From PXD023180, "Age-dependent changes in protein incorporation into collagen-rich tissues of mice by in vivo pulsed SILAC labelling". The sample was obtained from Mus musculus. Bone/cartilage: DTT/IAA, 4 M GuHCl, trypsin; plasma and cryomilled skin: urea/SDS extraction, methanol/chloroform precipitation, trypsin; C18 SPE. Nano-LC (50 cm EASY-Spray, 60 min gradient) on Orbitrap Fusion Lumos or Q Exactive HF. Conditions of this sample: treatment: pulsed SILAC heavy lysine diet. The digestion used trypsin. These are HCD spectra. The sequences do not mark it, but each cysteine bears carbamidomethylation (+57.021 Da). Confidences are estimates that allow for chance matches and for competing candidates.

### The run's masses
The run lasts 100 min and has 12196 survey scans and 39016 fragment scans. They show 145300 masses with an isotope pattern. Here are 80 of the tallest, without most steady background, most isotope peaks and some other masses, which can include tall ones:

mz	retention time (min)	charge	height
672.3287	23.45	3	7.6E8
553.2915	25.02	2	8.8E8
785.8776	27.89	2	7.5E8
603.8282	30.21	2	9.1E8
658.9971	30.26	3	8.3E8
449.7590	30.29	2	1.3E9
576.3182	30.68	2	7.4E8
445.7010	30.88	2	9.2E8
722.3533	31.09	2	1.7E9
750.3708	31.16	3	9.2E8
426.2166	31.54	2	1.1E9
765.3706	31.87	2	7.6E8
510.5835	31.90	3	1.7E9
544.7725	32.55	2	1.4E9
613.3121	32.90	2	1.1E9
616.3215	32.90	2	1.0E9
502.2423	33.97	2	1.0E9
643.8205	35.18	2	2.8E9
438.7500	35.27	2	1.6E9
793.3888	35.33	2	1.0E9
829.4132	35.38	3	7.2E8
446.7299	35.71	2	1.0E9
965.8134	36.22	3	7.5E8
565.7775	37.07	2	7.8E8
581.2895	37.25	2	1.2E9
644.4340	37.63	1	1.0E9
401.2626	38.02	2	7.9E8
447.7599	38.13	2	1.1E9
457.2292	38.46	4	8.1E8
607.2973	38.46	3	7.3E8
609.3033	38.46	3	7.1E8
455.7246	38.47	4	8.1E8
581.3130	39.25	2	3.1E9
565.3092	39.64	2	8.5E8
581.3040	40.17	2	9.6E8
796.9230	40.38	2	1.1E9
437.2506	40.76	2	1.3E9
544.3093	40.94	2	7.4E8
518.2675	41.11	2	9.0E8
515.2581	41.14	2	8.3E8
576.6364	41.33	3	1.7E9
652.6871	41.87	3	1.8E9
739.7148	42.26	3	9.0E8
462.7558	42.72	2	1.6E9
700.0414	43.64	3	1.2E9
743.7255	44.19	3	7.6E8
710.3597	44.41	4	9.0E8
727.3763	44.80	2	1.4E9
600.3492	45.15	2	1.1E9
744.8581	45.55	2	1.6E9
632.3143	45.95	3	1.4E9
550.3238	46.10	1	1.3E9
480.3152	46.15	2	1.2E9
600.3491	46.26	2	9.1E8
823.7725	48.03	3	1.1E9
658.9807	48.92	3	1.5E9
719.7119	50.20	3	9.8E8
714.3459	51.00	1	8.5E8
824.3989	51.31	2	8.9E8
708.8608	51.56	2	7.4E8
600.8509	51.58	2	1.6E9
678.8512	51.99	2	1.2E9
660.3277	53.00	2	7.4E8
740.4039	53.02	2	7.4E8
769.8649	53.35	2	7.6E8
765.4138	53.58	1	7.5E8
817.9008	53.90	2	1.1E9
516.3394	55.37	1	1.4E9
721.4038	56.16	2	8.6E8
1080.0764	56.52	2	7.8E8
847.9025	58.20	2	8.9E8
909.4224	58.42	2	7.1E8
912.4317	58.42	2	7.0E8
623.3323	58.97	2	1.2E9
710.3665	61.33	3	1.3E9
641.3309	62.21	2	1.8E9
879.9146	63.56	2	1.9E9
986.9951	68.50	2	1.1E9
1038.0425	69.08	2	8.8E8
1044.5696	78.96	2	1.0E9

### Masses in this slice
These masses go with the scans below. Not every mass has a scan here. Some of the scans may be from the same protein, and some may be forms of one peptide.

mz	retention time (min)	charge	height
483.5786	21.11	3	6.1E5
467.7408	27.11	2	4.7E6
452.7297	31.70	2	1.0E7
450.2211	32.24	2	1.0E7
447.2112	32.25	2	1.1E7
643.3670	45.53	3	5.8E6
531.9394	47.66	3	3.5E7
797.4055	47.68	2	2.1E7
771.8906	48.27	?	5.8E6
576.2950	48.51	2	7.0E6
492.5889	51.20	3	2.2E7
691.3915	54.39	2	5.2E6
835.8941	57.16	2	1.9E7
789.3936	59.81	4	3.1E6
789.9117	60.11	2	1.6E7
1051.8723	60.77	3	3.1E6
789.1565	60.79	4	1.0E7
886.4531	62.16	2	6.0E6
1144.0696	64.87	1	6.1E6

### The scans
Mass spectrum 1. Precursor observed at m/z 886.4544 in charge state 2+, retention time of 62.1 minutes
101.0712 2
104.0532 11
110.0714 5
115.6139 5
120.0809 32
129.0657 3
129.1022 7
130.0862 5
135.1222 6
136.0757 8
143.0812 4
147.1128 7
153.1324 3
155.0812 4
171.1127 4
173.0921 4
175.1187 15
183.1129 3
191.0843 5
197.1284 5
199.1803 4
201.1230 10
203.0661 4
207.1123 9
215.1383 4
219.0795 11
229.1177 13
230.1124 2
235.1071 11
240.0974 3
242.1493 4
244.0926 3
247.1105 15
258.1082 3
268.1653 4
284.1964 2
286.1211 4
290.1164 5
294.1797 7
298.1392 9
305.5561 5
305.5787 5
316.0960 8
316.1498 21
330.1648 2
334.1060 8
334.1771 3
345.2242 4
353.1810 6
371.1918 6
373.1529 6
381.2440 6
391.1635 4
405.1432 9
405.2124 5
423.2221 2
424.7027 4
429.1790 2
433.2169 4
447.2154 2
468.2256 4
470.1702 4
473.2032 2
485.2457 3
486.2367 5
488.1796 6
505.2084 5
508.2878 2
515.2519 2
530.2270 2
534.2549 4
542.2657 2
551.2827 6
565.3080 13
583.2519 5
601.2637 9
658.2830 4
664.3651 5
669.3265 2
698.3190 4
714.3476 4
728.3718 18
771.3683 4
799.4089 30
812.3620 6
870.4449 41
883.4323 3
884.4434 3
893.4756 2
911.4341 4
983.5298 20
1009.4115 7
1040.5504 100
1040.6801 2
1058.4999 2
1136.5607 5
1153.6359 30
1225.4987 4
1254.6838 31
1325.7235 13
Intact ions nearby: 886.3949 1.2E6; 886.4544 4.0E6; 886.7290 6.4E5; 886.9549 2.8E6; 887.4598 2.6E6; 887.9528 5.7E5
Interpretation: LDSMATLGLAAYGYGIR
Match probability: 99%
What each peak is:
175.1187  y_1
345.2242  y_3
508.2878  y_4
565.3080  y_5
728.3718  y_6
799.4089  y_7
870.4449  y_8
983.5298  y_9
1040.5504  y_10
1153.6359  y_11
1254.6838  y_12
1325.7235  y_13
229.1177  b_2
316.1498  b_3
298.1392  b_3-18
429.1790  b_4-18
601.2637  b_6-18
714.3476  b_7-18
771.3683  b_8-18
201.1230  a_2
143.0812  internal AA
155.0812  internal AT-18
171.1127  internal LG
173.0921  internal AT
191.0843  internal SM-28
197.1284  internal TL-18
203.0661  internal DS
207.1123  internal AY-28
215.1383  internal TL
219.0795  internal SM
235.1071  internal AY
242.1493  internal GLA
284.1964  internal LGL
290.1164  internal SMA
316.0960  internal DSM-18
334.1060  internal DSM
334.1771  internal YGI
391.1635  internal SMAT
405.1432  internal DSMA
104.0532  immonium M
136.0757  immonium Y

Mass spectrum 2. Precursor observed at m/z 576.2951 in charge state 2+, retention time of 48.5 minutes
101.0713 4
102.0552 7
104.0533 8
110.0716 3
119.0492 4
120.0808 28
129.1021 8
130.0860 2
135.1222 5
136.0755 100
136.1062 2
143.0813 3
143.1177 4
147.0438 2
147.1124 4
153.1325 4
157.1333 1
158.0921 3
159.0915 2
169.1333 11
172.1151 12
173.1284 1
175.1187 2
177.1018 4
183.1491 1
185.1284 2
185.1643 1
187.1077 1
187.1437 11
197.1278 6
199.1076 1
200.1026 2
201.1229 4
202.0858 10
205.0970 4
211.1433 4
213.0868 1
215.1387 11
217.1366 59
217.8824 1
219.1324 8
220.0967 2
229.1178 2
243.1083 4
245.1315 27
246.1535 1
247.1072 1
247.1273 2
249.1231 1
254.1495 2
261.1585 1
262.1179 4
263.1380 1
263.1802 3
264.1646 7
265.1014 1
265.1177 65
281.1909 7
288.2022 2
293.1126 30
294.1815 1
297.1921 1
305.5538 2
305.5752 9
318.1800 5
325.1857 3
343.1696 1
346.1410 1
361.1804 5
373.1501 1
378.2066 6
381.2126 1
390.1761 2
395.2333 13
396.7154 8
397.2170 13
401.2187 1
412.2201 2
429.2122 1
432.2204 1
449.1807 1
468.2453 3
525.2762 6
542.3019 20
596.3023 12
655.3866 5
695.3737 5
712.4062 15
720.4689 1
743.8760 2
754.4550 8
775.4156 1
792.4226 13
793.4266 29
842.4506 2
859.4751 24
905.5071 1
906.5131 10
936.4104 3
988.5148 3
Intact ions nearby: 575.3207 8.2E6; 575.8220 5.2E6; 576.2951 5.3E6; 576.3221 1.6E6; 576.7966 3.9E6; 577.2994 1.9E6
Interpretation: YEFGIFNQK(+6.02)
Match probability: 99%
What each peak is:
153.1325  y_1
281.1909  y_2
395.2333  y_3
542.3019  y_4
655.3866  y_5
712.4062  y_6
859.4751  y_7
988.5148  y_8
293.1126  b_2
135.1222  y_1-18
136.1062  y_1-17
263.1802  y_2-18
264.1646  y_2-17
378.2066  y_3-17
525.2762  y_4-17
263.1380  y_4-17(2+)
695.3737  y_6-17
842.4506  y_7-17
265.1177  a_2
177.1018  internal FG-28
205.0970  internal FG
243.1083  internal NQ
261.1585  internal IF
262.1179  internal FN
318.1800  internal FGI
390.1761  internal FNQ
432.2204  internal GIFN
101.0713  immonium Q
102.0552  immonium E
120.0808  immonium F
136.0755  immonium Y

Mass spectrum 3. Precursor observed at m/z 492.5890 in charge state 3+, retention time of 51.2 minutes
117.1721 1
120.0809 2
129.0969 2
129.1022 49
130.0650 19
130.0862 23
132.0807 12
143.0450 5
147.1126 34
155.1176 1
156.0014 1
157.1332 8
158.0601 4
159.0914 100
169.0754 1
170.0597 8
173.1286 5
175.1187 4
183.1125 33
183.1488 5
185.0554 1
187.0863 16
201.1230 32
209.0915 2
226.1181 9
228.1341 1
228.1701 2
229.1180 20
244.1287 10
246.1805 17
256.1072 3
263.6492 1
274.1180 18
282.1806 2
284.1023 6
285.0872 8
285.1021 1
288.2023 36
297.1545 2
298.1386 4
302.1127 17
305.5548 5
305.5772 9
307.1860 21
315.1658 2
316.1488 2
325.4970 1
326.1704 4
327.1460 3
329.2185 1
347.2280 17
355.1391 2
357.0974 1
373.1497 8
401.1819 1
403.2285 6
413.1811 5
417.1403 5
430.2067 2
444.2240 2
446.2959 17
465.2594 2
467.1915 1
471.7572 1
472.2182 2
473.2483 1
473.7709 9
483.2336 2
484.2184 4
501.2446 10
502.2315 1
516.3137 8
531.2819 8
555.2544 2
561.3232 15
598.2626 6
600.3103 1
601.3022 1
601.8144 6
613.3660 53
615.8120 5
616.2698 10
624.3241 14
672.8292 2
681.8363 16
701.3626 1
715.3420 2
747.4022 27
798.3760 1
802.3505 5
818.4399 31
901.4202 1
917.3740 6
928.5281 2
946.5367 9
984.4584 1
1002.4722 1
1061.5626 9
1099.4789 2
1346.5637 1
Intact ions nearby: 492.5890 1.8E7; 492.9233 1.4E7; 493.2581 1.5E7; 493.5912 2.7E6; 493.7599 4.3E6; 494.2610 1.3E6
Interpretation: LDWDKAWDVTVK
Match probability: 99%
What each peak is:
147.1126  y_1
246.1805  y_2
347.2280  y_3
446.2959  y_4
561.3232  y_5
747.4022  y_6
818.4399  y_7
946.5367  y_8
473.7709  y_8(2+)
1061.5626  y_9
531.2819  y_9(2+)
624.3241  y_10(2+)
681.8363  y_11(2+)
229.1180  b_2
129.1022  y_1-18
130.0862  y_1-17
228.1701  y_2-18
329.2185  y_3-18
928.5281  y_8-18
465.2594  y_8-17(2+)
615.8120  y_10-17(2+)
672.8292  y_11-18(2+)
201.1230  a_2
244.1287  internal DK
274.1180  internal DW-28
298.1386  internal DVT-18
302.1127  internal DW
315.1658  internal DKA
316.1488  internal DVT
401.1819  internal WDV
417.1403  internal DWD
430.2067  internal WDK
472.2182  internal AWDV
501.2446  internal WDKA
502.2315  internal WDVT
159.0914  immonium W
Looks chimeric with: EGWPLDIR, 2+, precursor 493.26. Ions: y_1 175.1187, y_2 288.2023, b_3 373.1497, y_3 403.2285, y_4 516.3137, y_5 613.3660

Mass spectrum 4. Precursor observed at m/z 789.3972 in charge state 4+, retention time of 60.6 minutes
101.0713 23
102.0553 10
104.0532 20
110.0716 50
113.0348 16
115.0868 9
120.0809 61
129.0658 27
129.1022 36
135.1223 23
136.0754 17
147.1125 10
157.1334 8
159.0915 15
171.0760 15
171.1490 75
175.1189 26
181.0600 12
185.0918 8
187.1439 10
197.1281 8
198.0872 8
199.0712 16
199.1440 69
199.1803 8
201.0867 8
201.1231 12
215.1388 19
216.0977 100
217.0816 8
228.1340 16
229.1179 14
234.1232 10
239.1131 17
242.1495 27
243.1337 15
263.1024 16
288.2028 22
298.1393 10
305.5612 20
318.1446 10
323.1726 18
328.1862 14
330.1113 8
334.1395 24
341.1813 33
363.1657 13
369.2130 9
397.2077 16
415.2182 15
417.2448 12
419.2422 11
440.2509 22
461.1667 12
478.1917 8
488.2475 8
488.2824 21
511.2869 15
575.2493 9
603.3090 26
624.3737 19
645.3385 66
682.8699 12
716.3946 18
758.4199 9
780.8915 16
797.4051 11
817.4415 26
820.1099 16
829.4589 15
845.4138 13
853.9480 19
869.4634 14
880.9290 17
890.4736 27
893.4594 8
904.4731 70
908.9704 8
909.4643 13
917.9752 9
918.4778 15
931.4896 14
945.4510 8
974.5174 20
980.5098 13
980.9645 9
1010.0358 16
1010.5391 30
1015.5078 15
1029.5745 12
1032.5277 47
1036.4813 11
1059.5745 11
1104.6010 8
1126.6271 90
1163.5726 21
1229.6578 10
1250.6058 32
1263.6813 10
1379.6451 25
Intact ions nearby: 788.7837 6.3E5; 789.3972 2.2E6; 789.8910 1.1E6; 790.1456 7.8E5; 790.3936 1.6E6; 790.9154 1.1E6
Interpretation: TNFDAFPDKVAIQLNDTHPSLAIPELMR isolated at M+1
Match probability: 80%
What each peak is:
175.1189  y_1
419.2422  y_3
645.3385  y_5
323.1726  y_5(2+)
758.4199  y_6
829.4589  y_7
1029.5745  y_9
1126.6271  y_10
1263.6813  y_11
682.8699  y_12(2+)
797.4051  y_14(2+)
853.9480  y_15(2+)
917.9752  y_16(2+)
974.5174  y_17(2+)
1010.0358  y_18(2+)
1059.5745  y_19(2+)
1229.6578  y_22(2+)
820.1099  y_22(3+)
216.0977  b_2
363.1657  b_3
478.1917  b_4
1036.4813  b_9
908.9704  y_16-18(2+)
909.4643  y_16-17(2+)
198.0872  b_2-18
199.0712  b_2-17
461.1667  b_4-17
334.1395  internal FDA
341.1813  internal PDK
369.2130  internal PSLA
440.2509  internal PDKV
488.2475  internal FPDK
511.2869  internal PDKVA
624.3737  internal PDKVAI
101.0713  immonium Q
102.0553  immonium E
104.0532  immonium M
110.0716  immonium H
120.0809  immonium F
918.4778  y_16(2+) 13C
1010.5391  y_18(2+) 13C

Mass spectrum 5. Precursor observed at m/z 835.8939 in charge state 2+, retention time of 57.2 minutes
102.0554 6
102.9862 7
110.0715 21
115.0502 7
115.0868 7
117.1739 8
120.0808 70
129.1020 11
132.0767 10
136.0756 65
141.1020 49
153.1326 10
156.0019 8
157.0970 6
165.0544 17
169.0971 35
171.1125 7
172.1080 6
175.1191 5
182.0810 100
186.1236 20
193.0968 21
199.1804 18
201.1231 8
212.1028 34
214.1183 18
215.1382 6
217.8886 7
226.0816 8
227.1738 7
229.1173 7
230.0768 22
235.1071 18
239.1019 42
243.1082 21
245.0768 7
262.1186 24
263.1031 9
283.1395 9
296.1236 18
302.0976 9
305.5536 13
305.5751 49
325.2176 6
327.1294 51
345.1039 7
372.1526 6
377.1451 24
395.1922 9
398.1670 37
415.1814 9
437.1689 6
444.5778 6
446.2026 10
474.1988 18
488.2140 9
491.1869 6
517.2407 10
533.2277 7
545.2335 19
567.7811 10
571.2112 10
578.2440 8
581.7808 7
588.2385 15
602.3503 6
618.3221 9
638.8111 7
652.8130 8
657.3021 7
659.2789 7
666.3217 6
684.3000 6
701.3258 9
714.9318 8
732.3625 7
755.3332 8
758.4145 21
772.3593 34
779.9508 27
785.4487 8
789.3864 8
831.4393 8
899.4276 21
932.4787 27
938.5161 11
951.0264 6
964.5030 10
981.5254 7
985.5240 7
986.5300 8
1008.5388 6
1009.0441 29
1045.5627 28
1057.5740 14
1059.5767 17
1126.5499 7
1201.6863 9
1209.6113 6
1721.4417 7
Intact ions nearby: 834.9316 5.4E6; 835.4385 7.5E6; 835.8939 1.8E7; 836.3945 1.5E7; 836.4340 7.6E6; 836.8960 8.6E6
Interpretation: APNDFNLKDFNVGGY
Match probability: 99%
What each peak is:
182.0810  y_1
239.1019  y_2
296.1236  y_3
395.1922  y_4
899.4276  y_8
1126.5499  y_10
169.0971  b_2
283.1395  b_3
398.1670  b_4
545.2335  b_5
659.2789  b_6
772.3593  b_7
581.7808  b_10(2+)
755.3332  b_7-17
141.1020  a_2
517.2407  a_5
214.1183  internal VGG
327.1294  internal PND
377.1451  internal NDF
474.1988  internal PNDF
491.1869  internal NDFN
588.2385  internal PNDFN
701.3258  internal PNDFNL
120.0808  immonium F
136.0756  immonium Y

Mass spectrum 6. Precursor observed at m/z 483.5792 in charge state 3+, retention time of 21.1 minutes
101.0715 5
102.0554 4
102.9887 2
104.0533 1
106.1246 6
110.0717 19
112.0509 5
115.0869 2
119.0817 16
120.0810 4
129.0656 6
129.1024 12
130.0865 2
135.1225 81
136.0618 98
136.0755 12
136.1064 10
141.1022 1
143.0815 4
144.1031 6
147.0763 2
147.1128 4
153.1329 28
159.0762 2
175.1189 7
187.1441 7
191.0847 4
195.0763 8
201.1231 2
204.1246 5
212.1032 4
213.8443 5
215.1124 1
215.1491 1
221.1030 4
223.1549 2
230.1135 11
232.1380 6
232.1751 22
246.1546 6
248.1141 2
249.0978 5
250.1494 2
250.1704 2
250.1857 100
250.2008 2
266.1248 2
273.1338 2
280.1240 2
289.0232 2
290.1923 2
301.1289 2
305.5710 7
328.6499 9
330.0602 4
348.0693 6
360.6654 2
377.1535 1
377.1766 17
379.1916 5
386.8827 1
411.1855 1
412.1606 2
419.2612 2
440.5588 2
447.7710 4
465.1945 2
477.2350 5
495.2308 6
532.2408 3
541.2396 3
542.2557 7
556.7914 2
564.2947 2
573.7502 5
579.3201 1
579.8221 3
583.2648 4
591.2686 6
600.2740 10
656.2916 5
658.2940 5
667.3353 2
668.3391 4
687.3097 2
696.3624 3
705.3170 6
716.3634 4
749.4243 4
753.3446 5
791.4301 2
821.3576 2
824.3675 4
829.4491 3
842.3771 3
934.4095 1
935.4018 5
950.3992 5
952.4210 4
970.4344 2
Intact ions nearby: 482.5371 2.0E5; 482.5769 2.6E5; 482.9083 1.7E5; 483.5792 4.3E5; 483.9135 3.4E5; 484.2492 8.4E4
Interpretation: TQQHYYEK(+6.02)DPK(+6.02)
Match probability: 99%
What each peak is:
153.1329  y_1
250.1857  y_2
250.1704  y_4(2+)
791.4301  y_6
230.1135  b_2
495.2308  b_4
658.2940  b_5
821.3576  b_6
411.1855  b_6(2+)
950.3992  b_7
600.2740  b_9(2+)
135.1225  y_1-18
136.1064  y_1-17
232.1751  y_2-18
212.1032  b_2-18
591.2686  b_9-18(2+)
379.1916  internal EK(+6.02)D
542.2557  internal YEK(+6.02)D
101.0715  immonium Q
102.0554  immonium E
110.0717  immonium H
136.0755  immonium Y

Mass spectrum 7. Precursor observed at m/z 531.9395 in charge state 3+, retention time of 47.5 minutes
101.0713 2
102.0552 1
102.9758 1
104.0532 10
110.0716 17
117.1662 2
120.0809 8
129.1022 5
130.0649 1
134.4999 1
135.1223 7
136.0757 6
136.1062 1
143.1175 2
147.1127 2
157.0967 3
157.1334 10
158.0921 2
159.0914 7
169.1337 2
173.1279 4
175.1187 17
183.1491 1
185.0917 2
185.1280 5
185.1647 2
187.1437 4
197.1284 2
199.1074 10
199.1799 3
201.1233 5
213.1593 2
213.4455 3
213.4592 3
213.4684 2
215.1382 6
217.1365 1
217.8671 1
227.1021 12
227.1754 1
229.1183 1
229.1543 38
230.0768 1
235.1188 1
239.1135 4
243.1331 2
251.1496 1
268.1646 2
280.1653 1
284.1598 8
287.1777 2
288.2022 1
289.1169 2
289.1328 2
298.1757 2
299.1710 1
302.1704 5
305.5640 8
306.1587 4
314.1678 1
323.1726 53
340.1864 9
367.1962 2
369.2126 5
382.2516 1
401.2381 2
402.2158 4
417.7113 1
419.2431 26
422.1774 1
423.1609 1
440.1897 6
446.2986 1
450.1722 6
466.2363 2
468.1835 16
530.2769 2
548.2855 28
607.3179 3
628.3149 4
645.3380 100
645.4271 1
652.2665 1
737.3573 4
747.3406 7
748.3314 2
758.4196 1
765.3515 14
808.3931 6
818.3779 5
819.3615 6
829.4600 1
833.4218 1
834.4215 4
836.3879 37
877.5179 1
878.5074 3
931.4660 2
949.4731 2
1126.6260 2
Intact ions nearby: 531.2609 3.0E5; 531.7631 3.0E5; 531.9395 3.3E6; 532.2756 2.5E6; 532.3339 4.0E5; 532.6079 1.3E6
Interpretation: NDTHPSLAIPELMR
Match probability: 99%
What each peak is:
175.1187  y_1
306.1587  y_2
419.2431  y_3
548.2855  y_4
645.3380  y_5
323.1726  y_5(2+)
758.4196  y_6
829.4600  y_7
1126.6260  y_10
230.0768  b_2
468.1835  b_4
652.2665  b_6
765.3515  b_7
836.3879  b_8
949.4731  b_9
158.0921  y_1-17
289.1328  y_2-17
402.2158  y_3-17
530.2769  y_4-18
628.3149  y_5-17
314.1678  y_5-18(2+)
450.1722  b_4-18
747.3406  b_7-18
748.3314  b_7-17
818.3779  b_8-18
819.3615  b_8-17
931.4660  b_9-18
466.2363  b_9-18(2+)
440.1897  a_4
737.3573  a_7
808.3931  a_8
157.0967  internal PS-28
157.1334  internal LA-28
173.1279  internal SL-28
185.0917  internal PS
185.1280  internal LA
199.1074  internal PE-28
201.1233  internal SL
215.1382  internal EL-28
227.1021  internal PE
235.1188  internal HP
239.1135  internal TH
243.1331  internal EL
280.1653  internal PSL-18
298.1757  internal PSL
340.1864  internal IPE
369.2126  internal PSLA
102.0552  immonium E
104.0532  immonium M
110.0716  immonium H

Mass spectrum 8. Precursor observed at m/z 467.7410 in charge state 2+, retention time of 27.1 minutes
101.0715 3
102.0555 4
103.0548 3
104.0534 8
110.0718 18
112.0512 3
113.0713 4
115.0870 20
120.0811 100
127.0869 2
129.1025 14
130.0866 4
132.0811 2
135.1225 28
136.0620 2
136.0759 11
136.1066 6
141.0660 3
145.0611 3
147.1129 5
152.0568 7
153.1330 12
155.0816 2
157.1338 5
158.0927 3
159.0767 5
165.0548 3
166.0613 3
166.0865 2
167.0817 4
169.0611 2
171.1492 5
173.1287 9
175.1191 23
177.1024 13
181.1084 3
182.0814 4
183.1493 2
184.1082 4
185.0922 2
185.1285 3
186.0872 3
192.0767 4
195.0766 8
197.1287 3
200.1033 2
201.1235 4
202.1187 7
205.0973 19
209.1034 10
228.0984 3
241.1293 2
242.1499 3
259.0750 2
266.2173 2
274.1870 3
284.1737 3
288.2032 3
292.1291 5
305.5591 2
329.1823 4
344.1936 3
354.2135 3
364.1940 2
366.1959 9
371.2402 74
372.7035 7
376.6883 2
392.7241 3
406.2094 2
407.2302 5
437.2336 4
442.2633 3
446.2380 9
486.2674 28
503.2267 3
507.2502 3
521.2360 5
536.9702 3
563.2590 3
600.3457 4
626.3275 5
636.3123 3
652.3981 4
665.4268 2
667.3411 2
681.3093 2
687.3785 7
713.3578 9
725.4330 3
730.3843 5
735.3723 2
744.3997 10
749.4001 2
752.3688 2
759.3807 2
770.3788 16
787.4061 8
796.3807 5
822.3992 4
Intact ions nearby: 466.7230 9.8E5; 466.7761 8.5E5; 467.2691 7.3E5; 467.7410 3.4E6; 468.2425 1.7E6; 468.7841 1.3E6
Interpretation: FGSR(+0.98)DPVR
Match probability: 90%
What each peak is:
175.1191  y_1
274.1870  y_2
371.2402  y_3
486.2674  y_4
730.3843  y_6
787.4061  y_7
205.0973  b_2
292.1291  b_3
158.0927  y_1-17
354.2135  y_3-17
626.3275  y_5-17
713.3578  y_6-17
770.3788  y_7-17
177.1024  a_2
145.0611  internal GS
197.1287  internal PV
120.0811  immonium F

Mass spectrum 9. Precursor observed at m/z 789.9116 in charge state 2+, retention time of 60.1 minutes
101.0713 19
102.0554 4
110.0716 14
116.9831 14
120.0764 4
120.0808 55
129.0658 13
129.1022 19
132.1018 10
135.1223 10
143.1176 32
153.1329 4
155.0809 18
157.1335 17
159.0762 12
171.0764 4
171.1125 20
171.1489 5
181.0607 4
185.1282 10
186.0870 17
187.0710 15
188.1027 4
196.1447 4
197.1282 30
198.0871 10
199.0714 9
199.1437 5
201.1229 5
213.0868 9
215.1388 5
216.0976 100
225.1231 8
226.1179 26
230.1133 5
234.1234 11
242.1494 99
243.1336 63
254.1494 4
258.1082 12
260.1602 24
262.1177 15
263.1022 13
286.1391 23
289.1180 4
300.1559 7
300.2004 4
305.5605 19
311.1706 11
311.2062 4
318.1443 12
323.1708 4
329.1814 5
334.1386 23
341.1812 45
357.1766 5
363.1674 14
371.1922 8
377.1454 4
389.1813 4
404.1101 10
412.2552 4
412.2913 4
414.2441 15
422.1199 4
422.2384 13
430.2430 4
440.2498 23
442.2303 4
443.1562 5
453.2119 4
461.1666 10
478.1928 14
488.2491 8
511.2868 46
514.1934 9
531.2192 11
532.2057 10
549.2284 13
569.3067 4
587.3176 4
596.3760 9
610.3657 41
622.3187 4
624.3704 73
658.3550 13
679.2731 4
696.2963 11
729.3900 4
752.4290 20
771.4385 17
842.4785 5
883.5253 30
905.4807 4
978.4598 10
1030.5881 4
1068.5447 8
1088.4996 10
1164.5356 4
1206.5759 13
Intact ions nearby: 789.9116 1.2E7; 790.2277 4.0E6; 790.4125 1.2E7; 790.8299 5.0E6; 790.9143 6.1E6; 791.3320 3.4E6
Interpretation: TNFDAFPDKVAIQL
Match probability: 99%
What each peak is:
132.1018  y_1
260.1602  y_2
883.5253  y_8
1030.5881  y_9
216.0976  b_2
363.1674  b_3
478.1928  b_4
549.2284  b_5
696.2963  b_6
1206.5759  b_11
242.1494  y_2-18
243.1336  y_2-17
198.0871  b_2-18
199.0714  b_2-17
461.1666  b_4-17
531.2192  b_5-18
532.2057  b_5-17
679.2731  b_6-17
188.1027  a_2
334.1386  internal FDA
341.1812  internal PDK
377.1454  internal NFD
412.2552  internal VAIQ
412.2913  internal KVAI
440.2498  internal PDKV
488.2491  internal FPDK
511.2868  internal PDKVA
624.3704  internal PDKVAI
101.0713  immonium Q
120.0808  immonium F

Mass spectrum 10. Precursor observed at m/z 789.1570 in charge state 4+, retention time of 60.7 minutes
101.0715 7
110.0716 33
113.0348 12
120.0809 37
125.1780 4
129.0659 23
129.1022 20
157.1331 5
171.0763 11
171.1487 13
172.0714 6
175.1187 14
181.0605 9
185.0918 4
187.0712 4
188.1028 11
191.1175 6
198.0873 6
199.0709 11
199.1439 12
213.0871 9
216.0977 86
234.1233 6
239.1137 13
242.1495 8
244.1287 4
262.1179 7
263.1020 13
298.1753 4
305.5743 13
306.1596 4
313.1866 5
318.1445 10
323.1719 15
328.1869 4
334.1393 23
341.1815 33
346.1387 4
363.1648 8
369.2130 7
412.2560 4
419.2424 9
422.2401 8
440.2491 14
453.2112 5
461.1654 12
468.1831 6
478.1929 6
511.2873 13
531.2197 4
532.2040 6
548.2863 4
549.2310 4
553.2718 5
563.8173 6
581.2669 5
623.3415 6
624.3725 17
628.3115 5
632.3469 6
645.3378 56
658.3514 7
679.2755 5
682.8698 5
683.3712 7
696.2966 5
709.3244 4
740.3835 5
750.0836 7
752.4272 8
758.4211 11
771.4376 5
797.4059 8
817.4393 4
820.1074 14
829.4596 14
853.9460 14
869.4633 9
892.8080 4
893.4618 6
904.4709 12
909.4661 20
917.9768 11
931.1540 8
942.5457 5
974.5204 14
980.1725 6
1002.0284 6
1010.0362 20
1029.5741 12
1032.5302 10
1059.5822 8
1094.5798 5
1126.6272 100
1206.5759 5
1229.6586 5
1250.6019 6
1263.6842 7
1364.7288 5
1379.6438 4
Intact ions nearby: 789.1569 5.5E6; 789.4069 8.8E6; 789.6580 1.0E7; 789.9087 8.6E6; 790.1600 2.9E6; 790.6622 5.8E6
Against scan 7, the neutral mass is about 1559.80 Da heavier. Shared peaks include scan 7's y_2, y_3, y_4, y_5, y_5(2+), y_6, y_7 and y_10.
Interpretation: TNFDAFPDKVAIQLNDTHPSLAIPELMR
Match probability: 99%
What each peak is:
175.1187  y_1
306.1596  y_2
419.2424  y_3
548.2863  y_4
645.3378  y_5
323.1719  y_5(2+)
758.4211  y_6
829.4596  y_7
942.5457  y_8
1029.5741  y_9
1126.6272  y_10
563.8173  y_10(2+)
1263.6842  y_11
632.3469  y_11(2+)
1364.7288  y_12
682.8698  y_12(2+)
740.3835  y_13(2+)
797.4059  y_14(2+)
853.9460  y_15(2+)
917.9768  y_16(2+)
974.5204  y_17(2+)
1010.0362  y_18(2+)
1229.6586  y_22(2+)
820.1074  y_22(3+)
892.8080  y_24(3+)
931.1540  y_25(3+)
980.1725  y_26(3+)
216.0977  b_2
363.1648  b_3
478.1929  b_4
549.2310  b_5
696.2966  b_6
1206.5759  b_11
628.3115  y_5-17
623.3415  y_11-18(2+)
909.4661  y_16-17(2+)
198.0873  b_2-18
199.0709  b_2-17
346.1387  b_3-17
461.1654  b_4-17
531.2197  b_5-18
532.2040  b_5-17
679.2755  b_6-17
188.1028  a_2
185.0918  internal PS
187.0712  internal DA
213.0871  internal PD
234.1233  internal NF-28
239.1137  internal TH
242.1495  internal IQ
244.1287  internal DK
262.1179  internal NF
263.1020  internal FD
298.1753  internal PSL
313.1866  internal AIQ
334.1393  internal FDA
341.1815  internal PDK
369.2130  internal PSLA
412.2560  internal VAIQ
440.2491  internal PDKV
468.1831  internal NDTH
511.2873  internal PDKVA
624.3725  internal PDKVAI
101.0715  immonium Q
110.0716  immonium H
120.0809  immonium F
683.3712  y_12(2+) 13C

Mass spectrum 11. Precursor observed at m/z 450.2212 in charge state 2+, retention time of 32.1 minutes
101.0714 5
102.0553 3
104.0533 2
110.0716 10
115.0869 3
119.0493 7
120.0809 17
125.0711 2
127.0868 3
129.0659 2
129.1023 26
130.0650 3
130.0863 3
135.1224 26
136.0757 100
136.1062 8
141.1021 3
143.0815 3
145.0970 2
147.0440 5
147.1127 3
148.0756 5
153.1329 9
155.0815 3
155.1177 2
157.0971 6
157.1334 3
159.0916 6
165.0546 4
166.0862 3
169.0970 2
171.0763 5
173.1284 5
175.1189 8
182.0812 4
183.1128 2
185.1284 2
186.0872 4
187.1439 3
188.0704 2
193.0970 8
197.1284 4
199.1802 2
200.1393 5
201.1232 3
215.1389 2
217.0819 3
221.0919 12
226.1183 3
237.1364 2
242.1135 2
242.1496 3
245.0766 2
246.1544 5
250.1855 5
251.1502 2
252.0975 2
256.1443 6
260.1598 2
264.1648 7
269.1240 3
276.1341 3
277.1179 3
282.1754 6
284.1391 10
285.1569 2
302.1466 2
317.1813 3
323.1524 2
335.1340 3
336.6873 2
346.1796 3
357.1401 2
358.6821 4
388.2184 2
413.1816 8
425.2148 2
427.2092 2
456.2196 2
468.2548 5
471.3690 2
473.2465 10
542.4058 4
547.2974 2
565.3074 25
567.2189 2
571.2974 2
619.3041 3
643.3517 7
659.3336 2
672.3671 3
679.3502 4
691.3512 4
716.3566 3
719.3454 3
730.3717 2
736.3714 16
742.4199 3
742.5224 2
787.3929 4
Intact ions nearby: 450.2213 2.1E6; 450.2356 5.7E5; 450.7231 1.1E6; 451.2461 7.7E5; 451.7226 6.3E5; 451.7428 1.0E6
Interpretation: YGNPWEK(+6.02)
Match probability: 99%
What each peak is:
153.1329  y_1
282.1754  y_2
468.2548  y_3
565.3074  y_4
679.3502  y_5
736.3714  y_6
221.0919  b_2
335.1340  b_3
135.1224  y_1-18
136.1062  y_1-17
264.1648  y_2-18
547.2974  y_4-18
719.3454  y_6-17
193.0970  a_2
269.1240  internal GNP
413.1816  internal PWE
102.0553  immonium E
136.0757  immonium Y
159.0916  immonium W

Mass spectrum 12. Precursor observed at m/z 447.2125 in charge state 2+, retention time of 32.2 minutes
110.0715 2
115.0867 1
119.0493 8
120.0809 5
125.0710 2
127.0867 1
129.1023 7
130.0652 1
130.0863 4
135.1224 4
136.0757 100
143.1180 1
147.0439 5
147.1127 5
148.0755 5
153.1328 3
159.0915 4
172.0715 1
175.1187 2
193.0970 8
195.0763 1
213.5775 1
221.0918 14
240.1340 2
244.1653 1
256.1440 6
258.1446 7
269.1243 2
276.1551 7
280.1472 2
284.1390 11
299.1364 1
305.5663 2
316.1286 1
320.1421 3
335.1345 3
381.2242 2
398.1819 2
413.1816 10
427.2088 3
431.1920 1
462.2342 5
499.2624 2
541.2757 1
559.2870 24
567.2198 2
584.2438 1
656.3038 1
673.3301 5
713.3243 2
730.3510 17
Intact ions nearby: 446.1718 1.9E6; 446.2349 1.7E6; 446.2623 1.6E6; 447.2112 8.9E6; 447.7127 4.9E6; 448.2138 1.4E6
Compared with scan 11, the neutral mass is about 6.02 Da lighter. Shared peaks include scan 11's b_2 and b_3. Moved by the same mass: scan 11's y_1 to 147.1127, y_2 to 276.1551, y_3 to 462.2342, y_4 to 559.2870, y_5 to 673.3301.
Interpretation: YGNPWEK
Match probability: 99%
What each peak is:
147.1127  y_1
276.1551  y_2
462.2342  y_3
559.2870  y_4
280.1472  y_4(2+)
673.3301  y_5
730.3510  y_6
221.0918  b_2
335.1345  b_3
129.1023  y_1-18
130.0863  y_1-17
258.1446  y_2-18
541.2757  y_4-18
656.3038  y_5-17
713.3243  y_6-17
193.0970  a_2
172.0715  internal GN
256.1440  internal PW-28
269.1243  internal GNP
284.1390  internal PW
316.1286  internal WE
398.1819  internal NPW
413.1816  internal PWE
136.0757  immonium Y
159.0915  immonium W

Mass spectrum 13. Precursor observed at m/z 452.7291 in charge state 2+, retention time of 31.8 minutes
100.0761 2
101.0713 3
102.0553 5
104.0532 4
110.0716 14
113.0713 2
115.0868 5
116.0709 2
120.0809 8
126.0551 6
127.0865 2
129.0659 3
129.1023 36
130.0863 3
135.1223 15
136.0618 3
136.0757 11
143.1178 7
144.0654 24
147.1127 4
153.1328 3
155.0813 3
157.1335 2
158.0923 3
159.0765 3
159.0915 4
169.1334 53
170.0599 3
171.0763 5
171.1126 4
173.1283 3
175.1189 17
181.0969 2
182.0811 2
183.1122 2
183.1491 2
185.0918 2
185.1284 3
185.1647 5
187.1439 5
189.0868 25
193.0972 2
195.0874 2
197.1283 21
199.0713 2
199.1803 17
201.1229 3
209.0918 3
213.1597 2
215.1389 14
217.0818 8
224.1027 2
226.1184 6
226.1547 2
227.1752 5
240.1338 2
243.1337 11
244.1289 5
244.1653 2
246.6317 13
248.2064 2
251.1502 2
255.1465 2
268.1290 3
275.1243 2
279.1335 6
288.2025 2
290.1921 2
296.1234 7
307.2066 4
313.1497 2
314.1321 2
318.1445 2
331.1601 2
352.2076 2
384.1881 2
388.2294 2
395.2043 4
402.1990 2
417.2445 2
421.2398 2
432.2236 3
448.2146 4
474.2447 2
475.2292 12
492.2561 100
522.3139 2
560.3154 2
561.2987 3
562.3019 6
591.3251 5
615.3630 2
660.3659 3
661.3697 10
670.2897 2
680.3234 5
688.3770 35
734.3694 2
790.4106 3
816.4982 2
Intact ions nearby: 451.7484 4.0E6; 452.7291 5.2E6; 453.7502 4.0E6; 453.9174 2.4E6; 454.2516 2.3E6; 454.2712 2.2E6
Interpretation: DTPVPGYR
Match probability: 98%
What each peak is:
175.1189  y_1
395.2043  y_3
492.2561  y_4
246.6317  y_4(2+)
591.3251  y_5
688.3770  y_6
217.0818  b_2
314.1321  b_3
158.0923  y_1-17
474.2447  y_4-18
475.2292  y_4-17
199.0713  b_2-18
296.1234  b_3-18
189.0868  a_2
318.1445  internal PGY
136.0757  immonium Y

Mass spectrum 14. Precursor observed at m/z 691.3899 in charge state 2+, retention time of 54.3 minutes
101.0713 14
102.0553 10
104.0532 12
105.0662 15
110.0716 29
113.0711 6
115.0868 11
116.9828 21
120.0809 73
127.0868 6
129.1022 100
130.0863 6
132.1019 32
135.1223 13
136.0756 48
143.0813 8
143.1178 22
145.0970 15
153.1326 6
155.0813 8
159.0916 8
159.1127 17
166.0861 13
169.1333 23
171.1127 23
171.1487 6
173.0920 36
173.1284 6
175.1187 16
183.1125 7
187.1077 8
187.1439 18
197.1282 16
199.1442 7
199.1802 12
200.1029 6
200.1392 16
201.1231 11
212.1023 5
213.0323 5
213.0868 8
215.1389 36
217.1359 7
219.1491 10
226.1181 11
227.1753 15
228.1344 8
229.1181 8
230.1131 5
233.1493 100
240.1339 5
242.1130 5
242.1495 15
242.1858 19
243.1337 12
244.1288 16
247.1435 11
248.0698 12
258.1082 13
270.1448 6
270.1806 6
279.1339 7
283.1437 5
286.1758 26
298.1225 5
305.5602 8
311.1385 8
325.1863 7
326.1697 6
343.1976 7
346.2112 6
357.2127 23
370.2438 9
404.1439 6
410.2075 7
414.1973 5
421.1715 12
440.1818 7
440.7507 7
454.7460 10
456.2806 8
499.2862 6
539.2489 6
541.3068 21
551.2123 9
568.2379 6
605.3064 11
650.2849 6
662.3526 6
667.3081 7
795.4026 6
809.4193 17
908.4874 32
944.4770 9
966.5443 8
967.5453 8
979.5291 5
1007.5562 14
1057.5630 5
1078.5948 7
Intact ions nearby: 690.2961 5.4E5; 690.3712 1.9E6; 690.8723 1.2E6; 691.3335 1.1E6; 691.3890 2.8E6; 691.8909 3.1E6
Interpretation: LKQEYFVVAATL
Match probability: 99%
What each peak is:
132.1019  y_1
233.1493  y_2
242.1858  b_2
370.2438  b_3
499.2862  b_4
662.3526  b_5
809.4193  b_6
908.4874  b_7
454.7460  b_7(2+)
1007.5562  b_8
1078.5948  b_9
215.1389  y_2-18
286.1758  y_3-18
357.2127  y_4-18
456.2806  y_5-18
226.1181  internal AAT-18
242.1495  internal VAA
244.1288  internal AAT
270.1806  internal VVA
343.1976  internal VAAT
346.2112  internal FVV
410.2075  internal YFV
421.1715  internal QEY
440.1818  internal EYF
539.2489  internal EYFV
568.2379  internal QEYF
101.0713  immonium Q
102.0553  immonium E
120.0809  immonium F
136.0756  immonium Y

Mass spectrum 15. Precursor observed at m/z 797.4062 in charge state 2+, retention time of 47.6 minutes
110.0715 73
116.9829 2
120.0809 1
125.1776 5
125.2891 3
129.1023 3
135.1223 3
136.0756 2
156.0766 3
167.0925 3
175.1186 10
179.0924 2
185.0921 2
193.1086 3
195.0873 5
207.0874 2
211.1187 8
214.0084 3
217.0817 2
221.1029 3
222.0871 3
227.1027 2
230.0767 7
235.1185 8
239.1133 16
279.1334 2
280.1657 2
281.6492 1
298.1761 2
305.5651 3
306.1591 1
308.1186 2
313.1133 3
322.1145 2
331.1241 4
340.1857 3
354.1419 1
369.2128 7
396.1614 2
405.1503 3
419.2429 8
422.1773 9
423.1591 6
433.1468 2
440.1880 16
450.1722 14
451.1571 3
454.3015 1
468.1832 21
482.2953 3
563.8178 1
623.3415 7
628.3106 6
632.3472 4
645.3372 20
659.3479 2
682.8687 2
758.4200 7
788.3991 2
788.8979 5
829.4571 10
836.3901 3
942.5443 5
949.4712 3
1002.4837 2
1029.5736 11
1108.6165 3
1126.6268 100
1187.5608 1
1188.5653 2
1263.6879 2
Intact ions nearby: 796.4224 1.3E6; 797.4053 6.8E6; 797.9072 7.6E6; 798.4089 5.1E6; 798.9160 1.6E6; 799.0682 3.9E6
Same neutral mass as scan 7, at another charge and at about the same time. Recurring here: that scan's b_9, y_1, y_2, y_3, y_5, y_6, y_7 and y_10.
Interpretation: NDTHPSLAIPELMR
Match probability: 99%
What each peak is:
175.1186  y_1
306.1591  y_2
419.2429  y_3
645.3372  y_5
758.4200  y_6
829.4571  y_7
942.5443  y_8
1029.5736  y_9
1126.6268  y_10
563.8178  y_10(2+)
1263.6879  y_11
632.3472  y_11(2+)
682.8687  y_12(2+)
230.0767  b_2
331.1241  b_3
468.1832  b_4
836.3901  b_8
949.4712  b_9
628.3106  y_5-17
1108.6165  y_10-18
623.3415  y_11-18(2+)
313.1133  b_3-18
450.1722  b_4-18
451.1571  b_4-17
440.1880  a_4
788.3991  precursor-18(2+)
788.8979  precursor-17(2+)
185.0921  internal PS
211.1187  internal TH-28
217.0817  internal DT
221.1029  internal TH-18
227.1027  internal PE
235.1185  internal HP
239.1133  internal TH
280.1657  internal PSL-18
298.1761  internal PSL
340.1857  internal IPE
354.1419  internal DTH
369.2128  internal PSLA
482.2953  internal PSLAI
110.0715  immonium H

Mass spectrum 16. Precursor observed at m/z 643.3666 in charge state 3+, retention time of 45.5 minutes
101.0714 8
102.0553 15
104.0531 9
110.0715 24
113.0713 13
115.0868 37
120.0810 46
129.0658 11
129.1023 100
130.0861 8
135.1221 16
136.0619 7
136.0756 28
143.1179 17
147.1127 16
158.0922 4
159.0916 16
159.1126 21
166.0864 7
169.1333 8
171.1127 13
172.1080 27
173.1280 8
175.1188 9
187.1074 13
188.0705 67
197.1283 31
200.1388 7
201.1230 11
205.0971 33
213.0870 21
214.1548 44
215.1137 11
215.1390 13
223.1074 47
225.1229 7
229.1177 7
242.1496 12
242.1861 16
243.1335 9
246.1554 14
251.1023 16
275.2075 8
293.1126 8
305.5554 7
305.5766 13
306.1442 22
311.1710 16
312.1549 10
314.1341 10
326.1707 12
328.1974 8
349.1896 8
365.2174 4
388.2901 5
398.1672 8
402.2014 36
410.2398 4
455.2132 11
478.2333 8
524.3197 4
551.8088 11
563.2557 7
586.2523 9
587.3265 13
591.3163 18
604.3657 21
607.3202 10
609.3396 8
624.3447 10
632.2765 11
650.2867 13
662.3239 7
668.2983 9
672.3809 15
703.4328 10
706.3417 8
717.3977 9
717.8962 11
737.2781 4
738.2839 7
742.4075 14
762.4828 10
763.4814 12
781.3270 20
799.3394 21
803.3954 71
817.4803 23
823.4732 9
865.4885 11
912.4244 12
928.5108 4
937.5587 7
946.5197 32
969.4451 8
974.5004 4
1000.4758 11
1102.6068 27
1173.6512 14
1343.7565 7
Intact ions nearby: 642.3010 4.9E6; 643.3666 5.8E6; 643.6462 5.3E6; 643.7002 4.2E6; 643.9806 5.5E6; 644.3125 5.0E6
Interpretation: QISVRGLAGVENVSELKK isolated at M+1
Match probability: 65%
Alternative assignments: Q(+0.98)ISVRGLAGVENVSELKK (25%)
What each peak is (top candidate):
147.1127  y_1
275.2075  y_2
388.2901  y_3
604.3657  y_5
703.4328  y_6
817.4803  y_7
946.5197  y_8
1102.6068  y_10
551.8088  y_10(2+)
1173.6512  y_11
587.3265  y_11(2+)
1343.7565  y_13
672.3809  y_13(2+)
242.1496  b_2
129.1023  y_1-18
130.0861  y_1-17
928.5108  y_8-18
225.1229  b_2-17
311.1710  b_3-18
312.1549  b_3-17
410.2398  b_4-18
624.3447  b_6-17
865.4885  b_9-17
101.0714  a_1
214.1548  a_2
102.0553  immonium E

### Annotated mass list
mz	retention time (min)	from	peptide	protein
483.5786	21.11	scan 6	TQQHYYEK(+6.02)DPK(+6.02)	Pygm
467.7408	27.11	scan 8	FGSR(+0.98)DPVR	Pygm
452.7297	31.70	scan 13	DTPVPGYR	Pygm
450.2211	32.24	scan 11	YGNPWEK(+6.02)	Pygm (or a close relative)
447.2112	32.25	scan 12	YGNPWEK	Pygm (or a close relative)
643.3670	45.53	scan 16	QISVRGLAGVENVSELKK isolated at M+1 (uncertain)	Pygm
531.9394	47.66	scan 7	NDTHPSLAIPELMR	Pygm
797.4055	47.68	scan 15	NDTHPSLAIPELMR	Pygm
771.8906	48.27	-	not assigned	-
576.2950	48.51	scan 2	YEFGIFNQK(+6.02)	Pygm (or a close relative)
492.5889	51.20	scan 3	LDWDKAWDVTVK	Pygm
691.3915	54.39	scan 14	LKQEYFVVAATL	Pygm (or a close relative)
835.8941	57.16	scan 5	APNDFNLKDFNVGGY	Pygm
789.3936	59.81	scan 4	TNFDAFPDKVAIQLNDTHPSLAIPELMR isolated at M+1 (uncertain)	Pygm, if the peptide is right
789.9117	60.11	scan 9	TNFDAFPDKVAIQL	Pygm
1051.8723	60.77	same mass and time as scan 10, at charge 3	TNFDAFPDKVAIQLNDTHPSLAIPELMR	Pygm
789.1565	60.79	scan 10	TNFDAFPDKVAIQLNDTHPSLAIPELMR	Pygm
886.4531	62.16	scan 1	LDSMATLGLAAYGYGIR	Pygm (or a close relative)
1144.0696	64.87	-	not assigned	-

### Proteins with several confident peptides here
- Scans 1, 2, 3, 5, 6, 7, 8, 9, 10, 11, 12, 13, 14, 15 and 16: 13 peptides of Glycogen phosphorylase, muscle form (Pygm, Q9WUB3). These scans cover residues 13-30, 71-81, 145-170, 186-192, 228-235, 249-263, 294-305, 317-352 and 360-371 of its 842 residues. 4 of the peptides could also come from a close relative. Scan 4 may belong here too.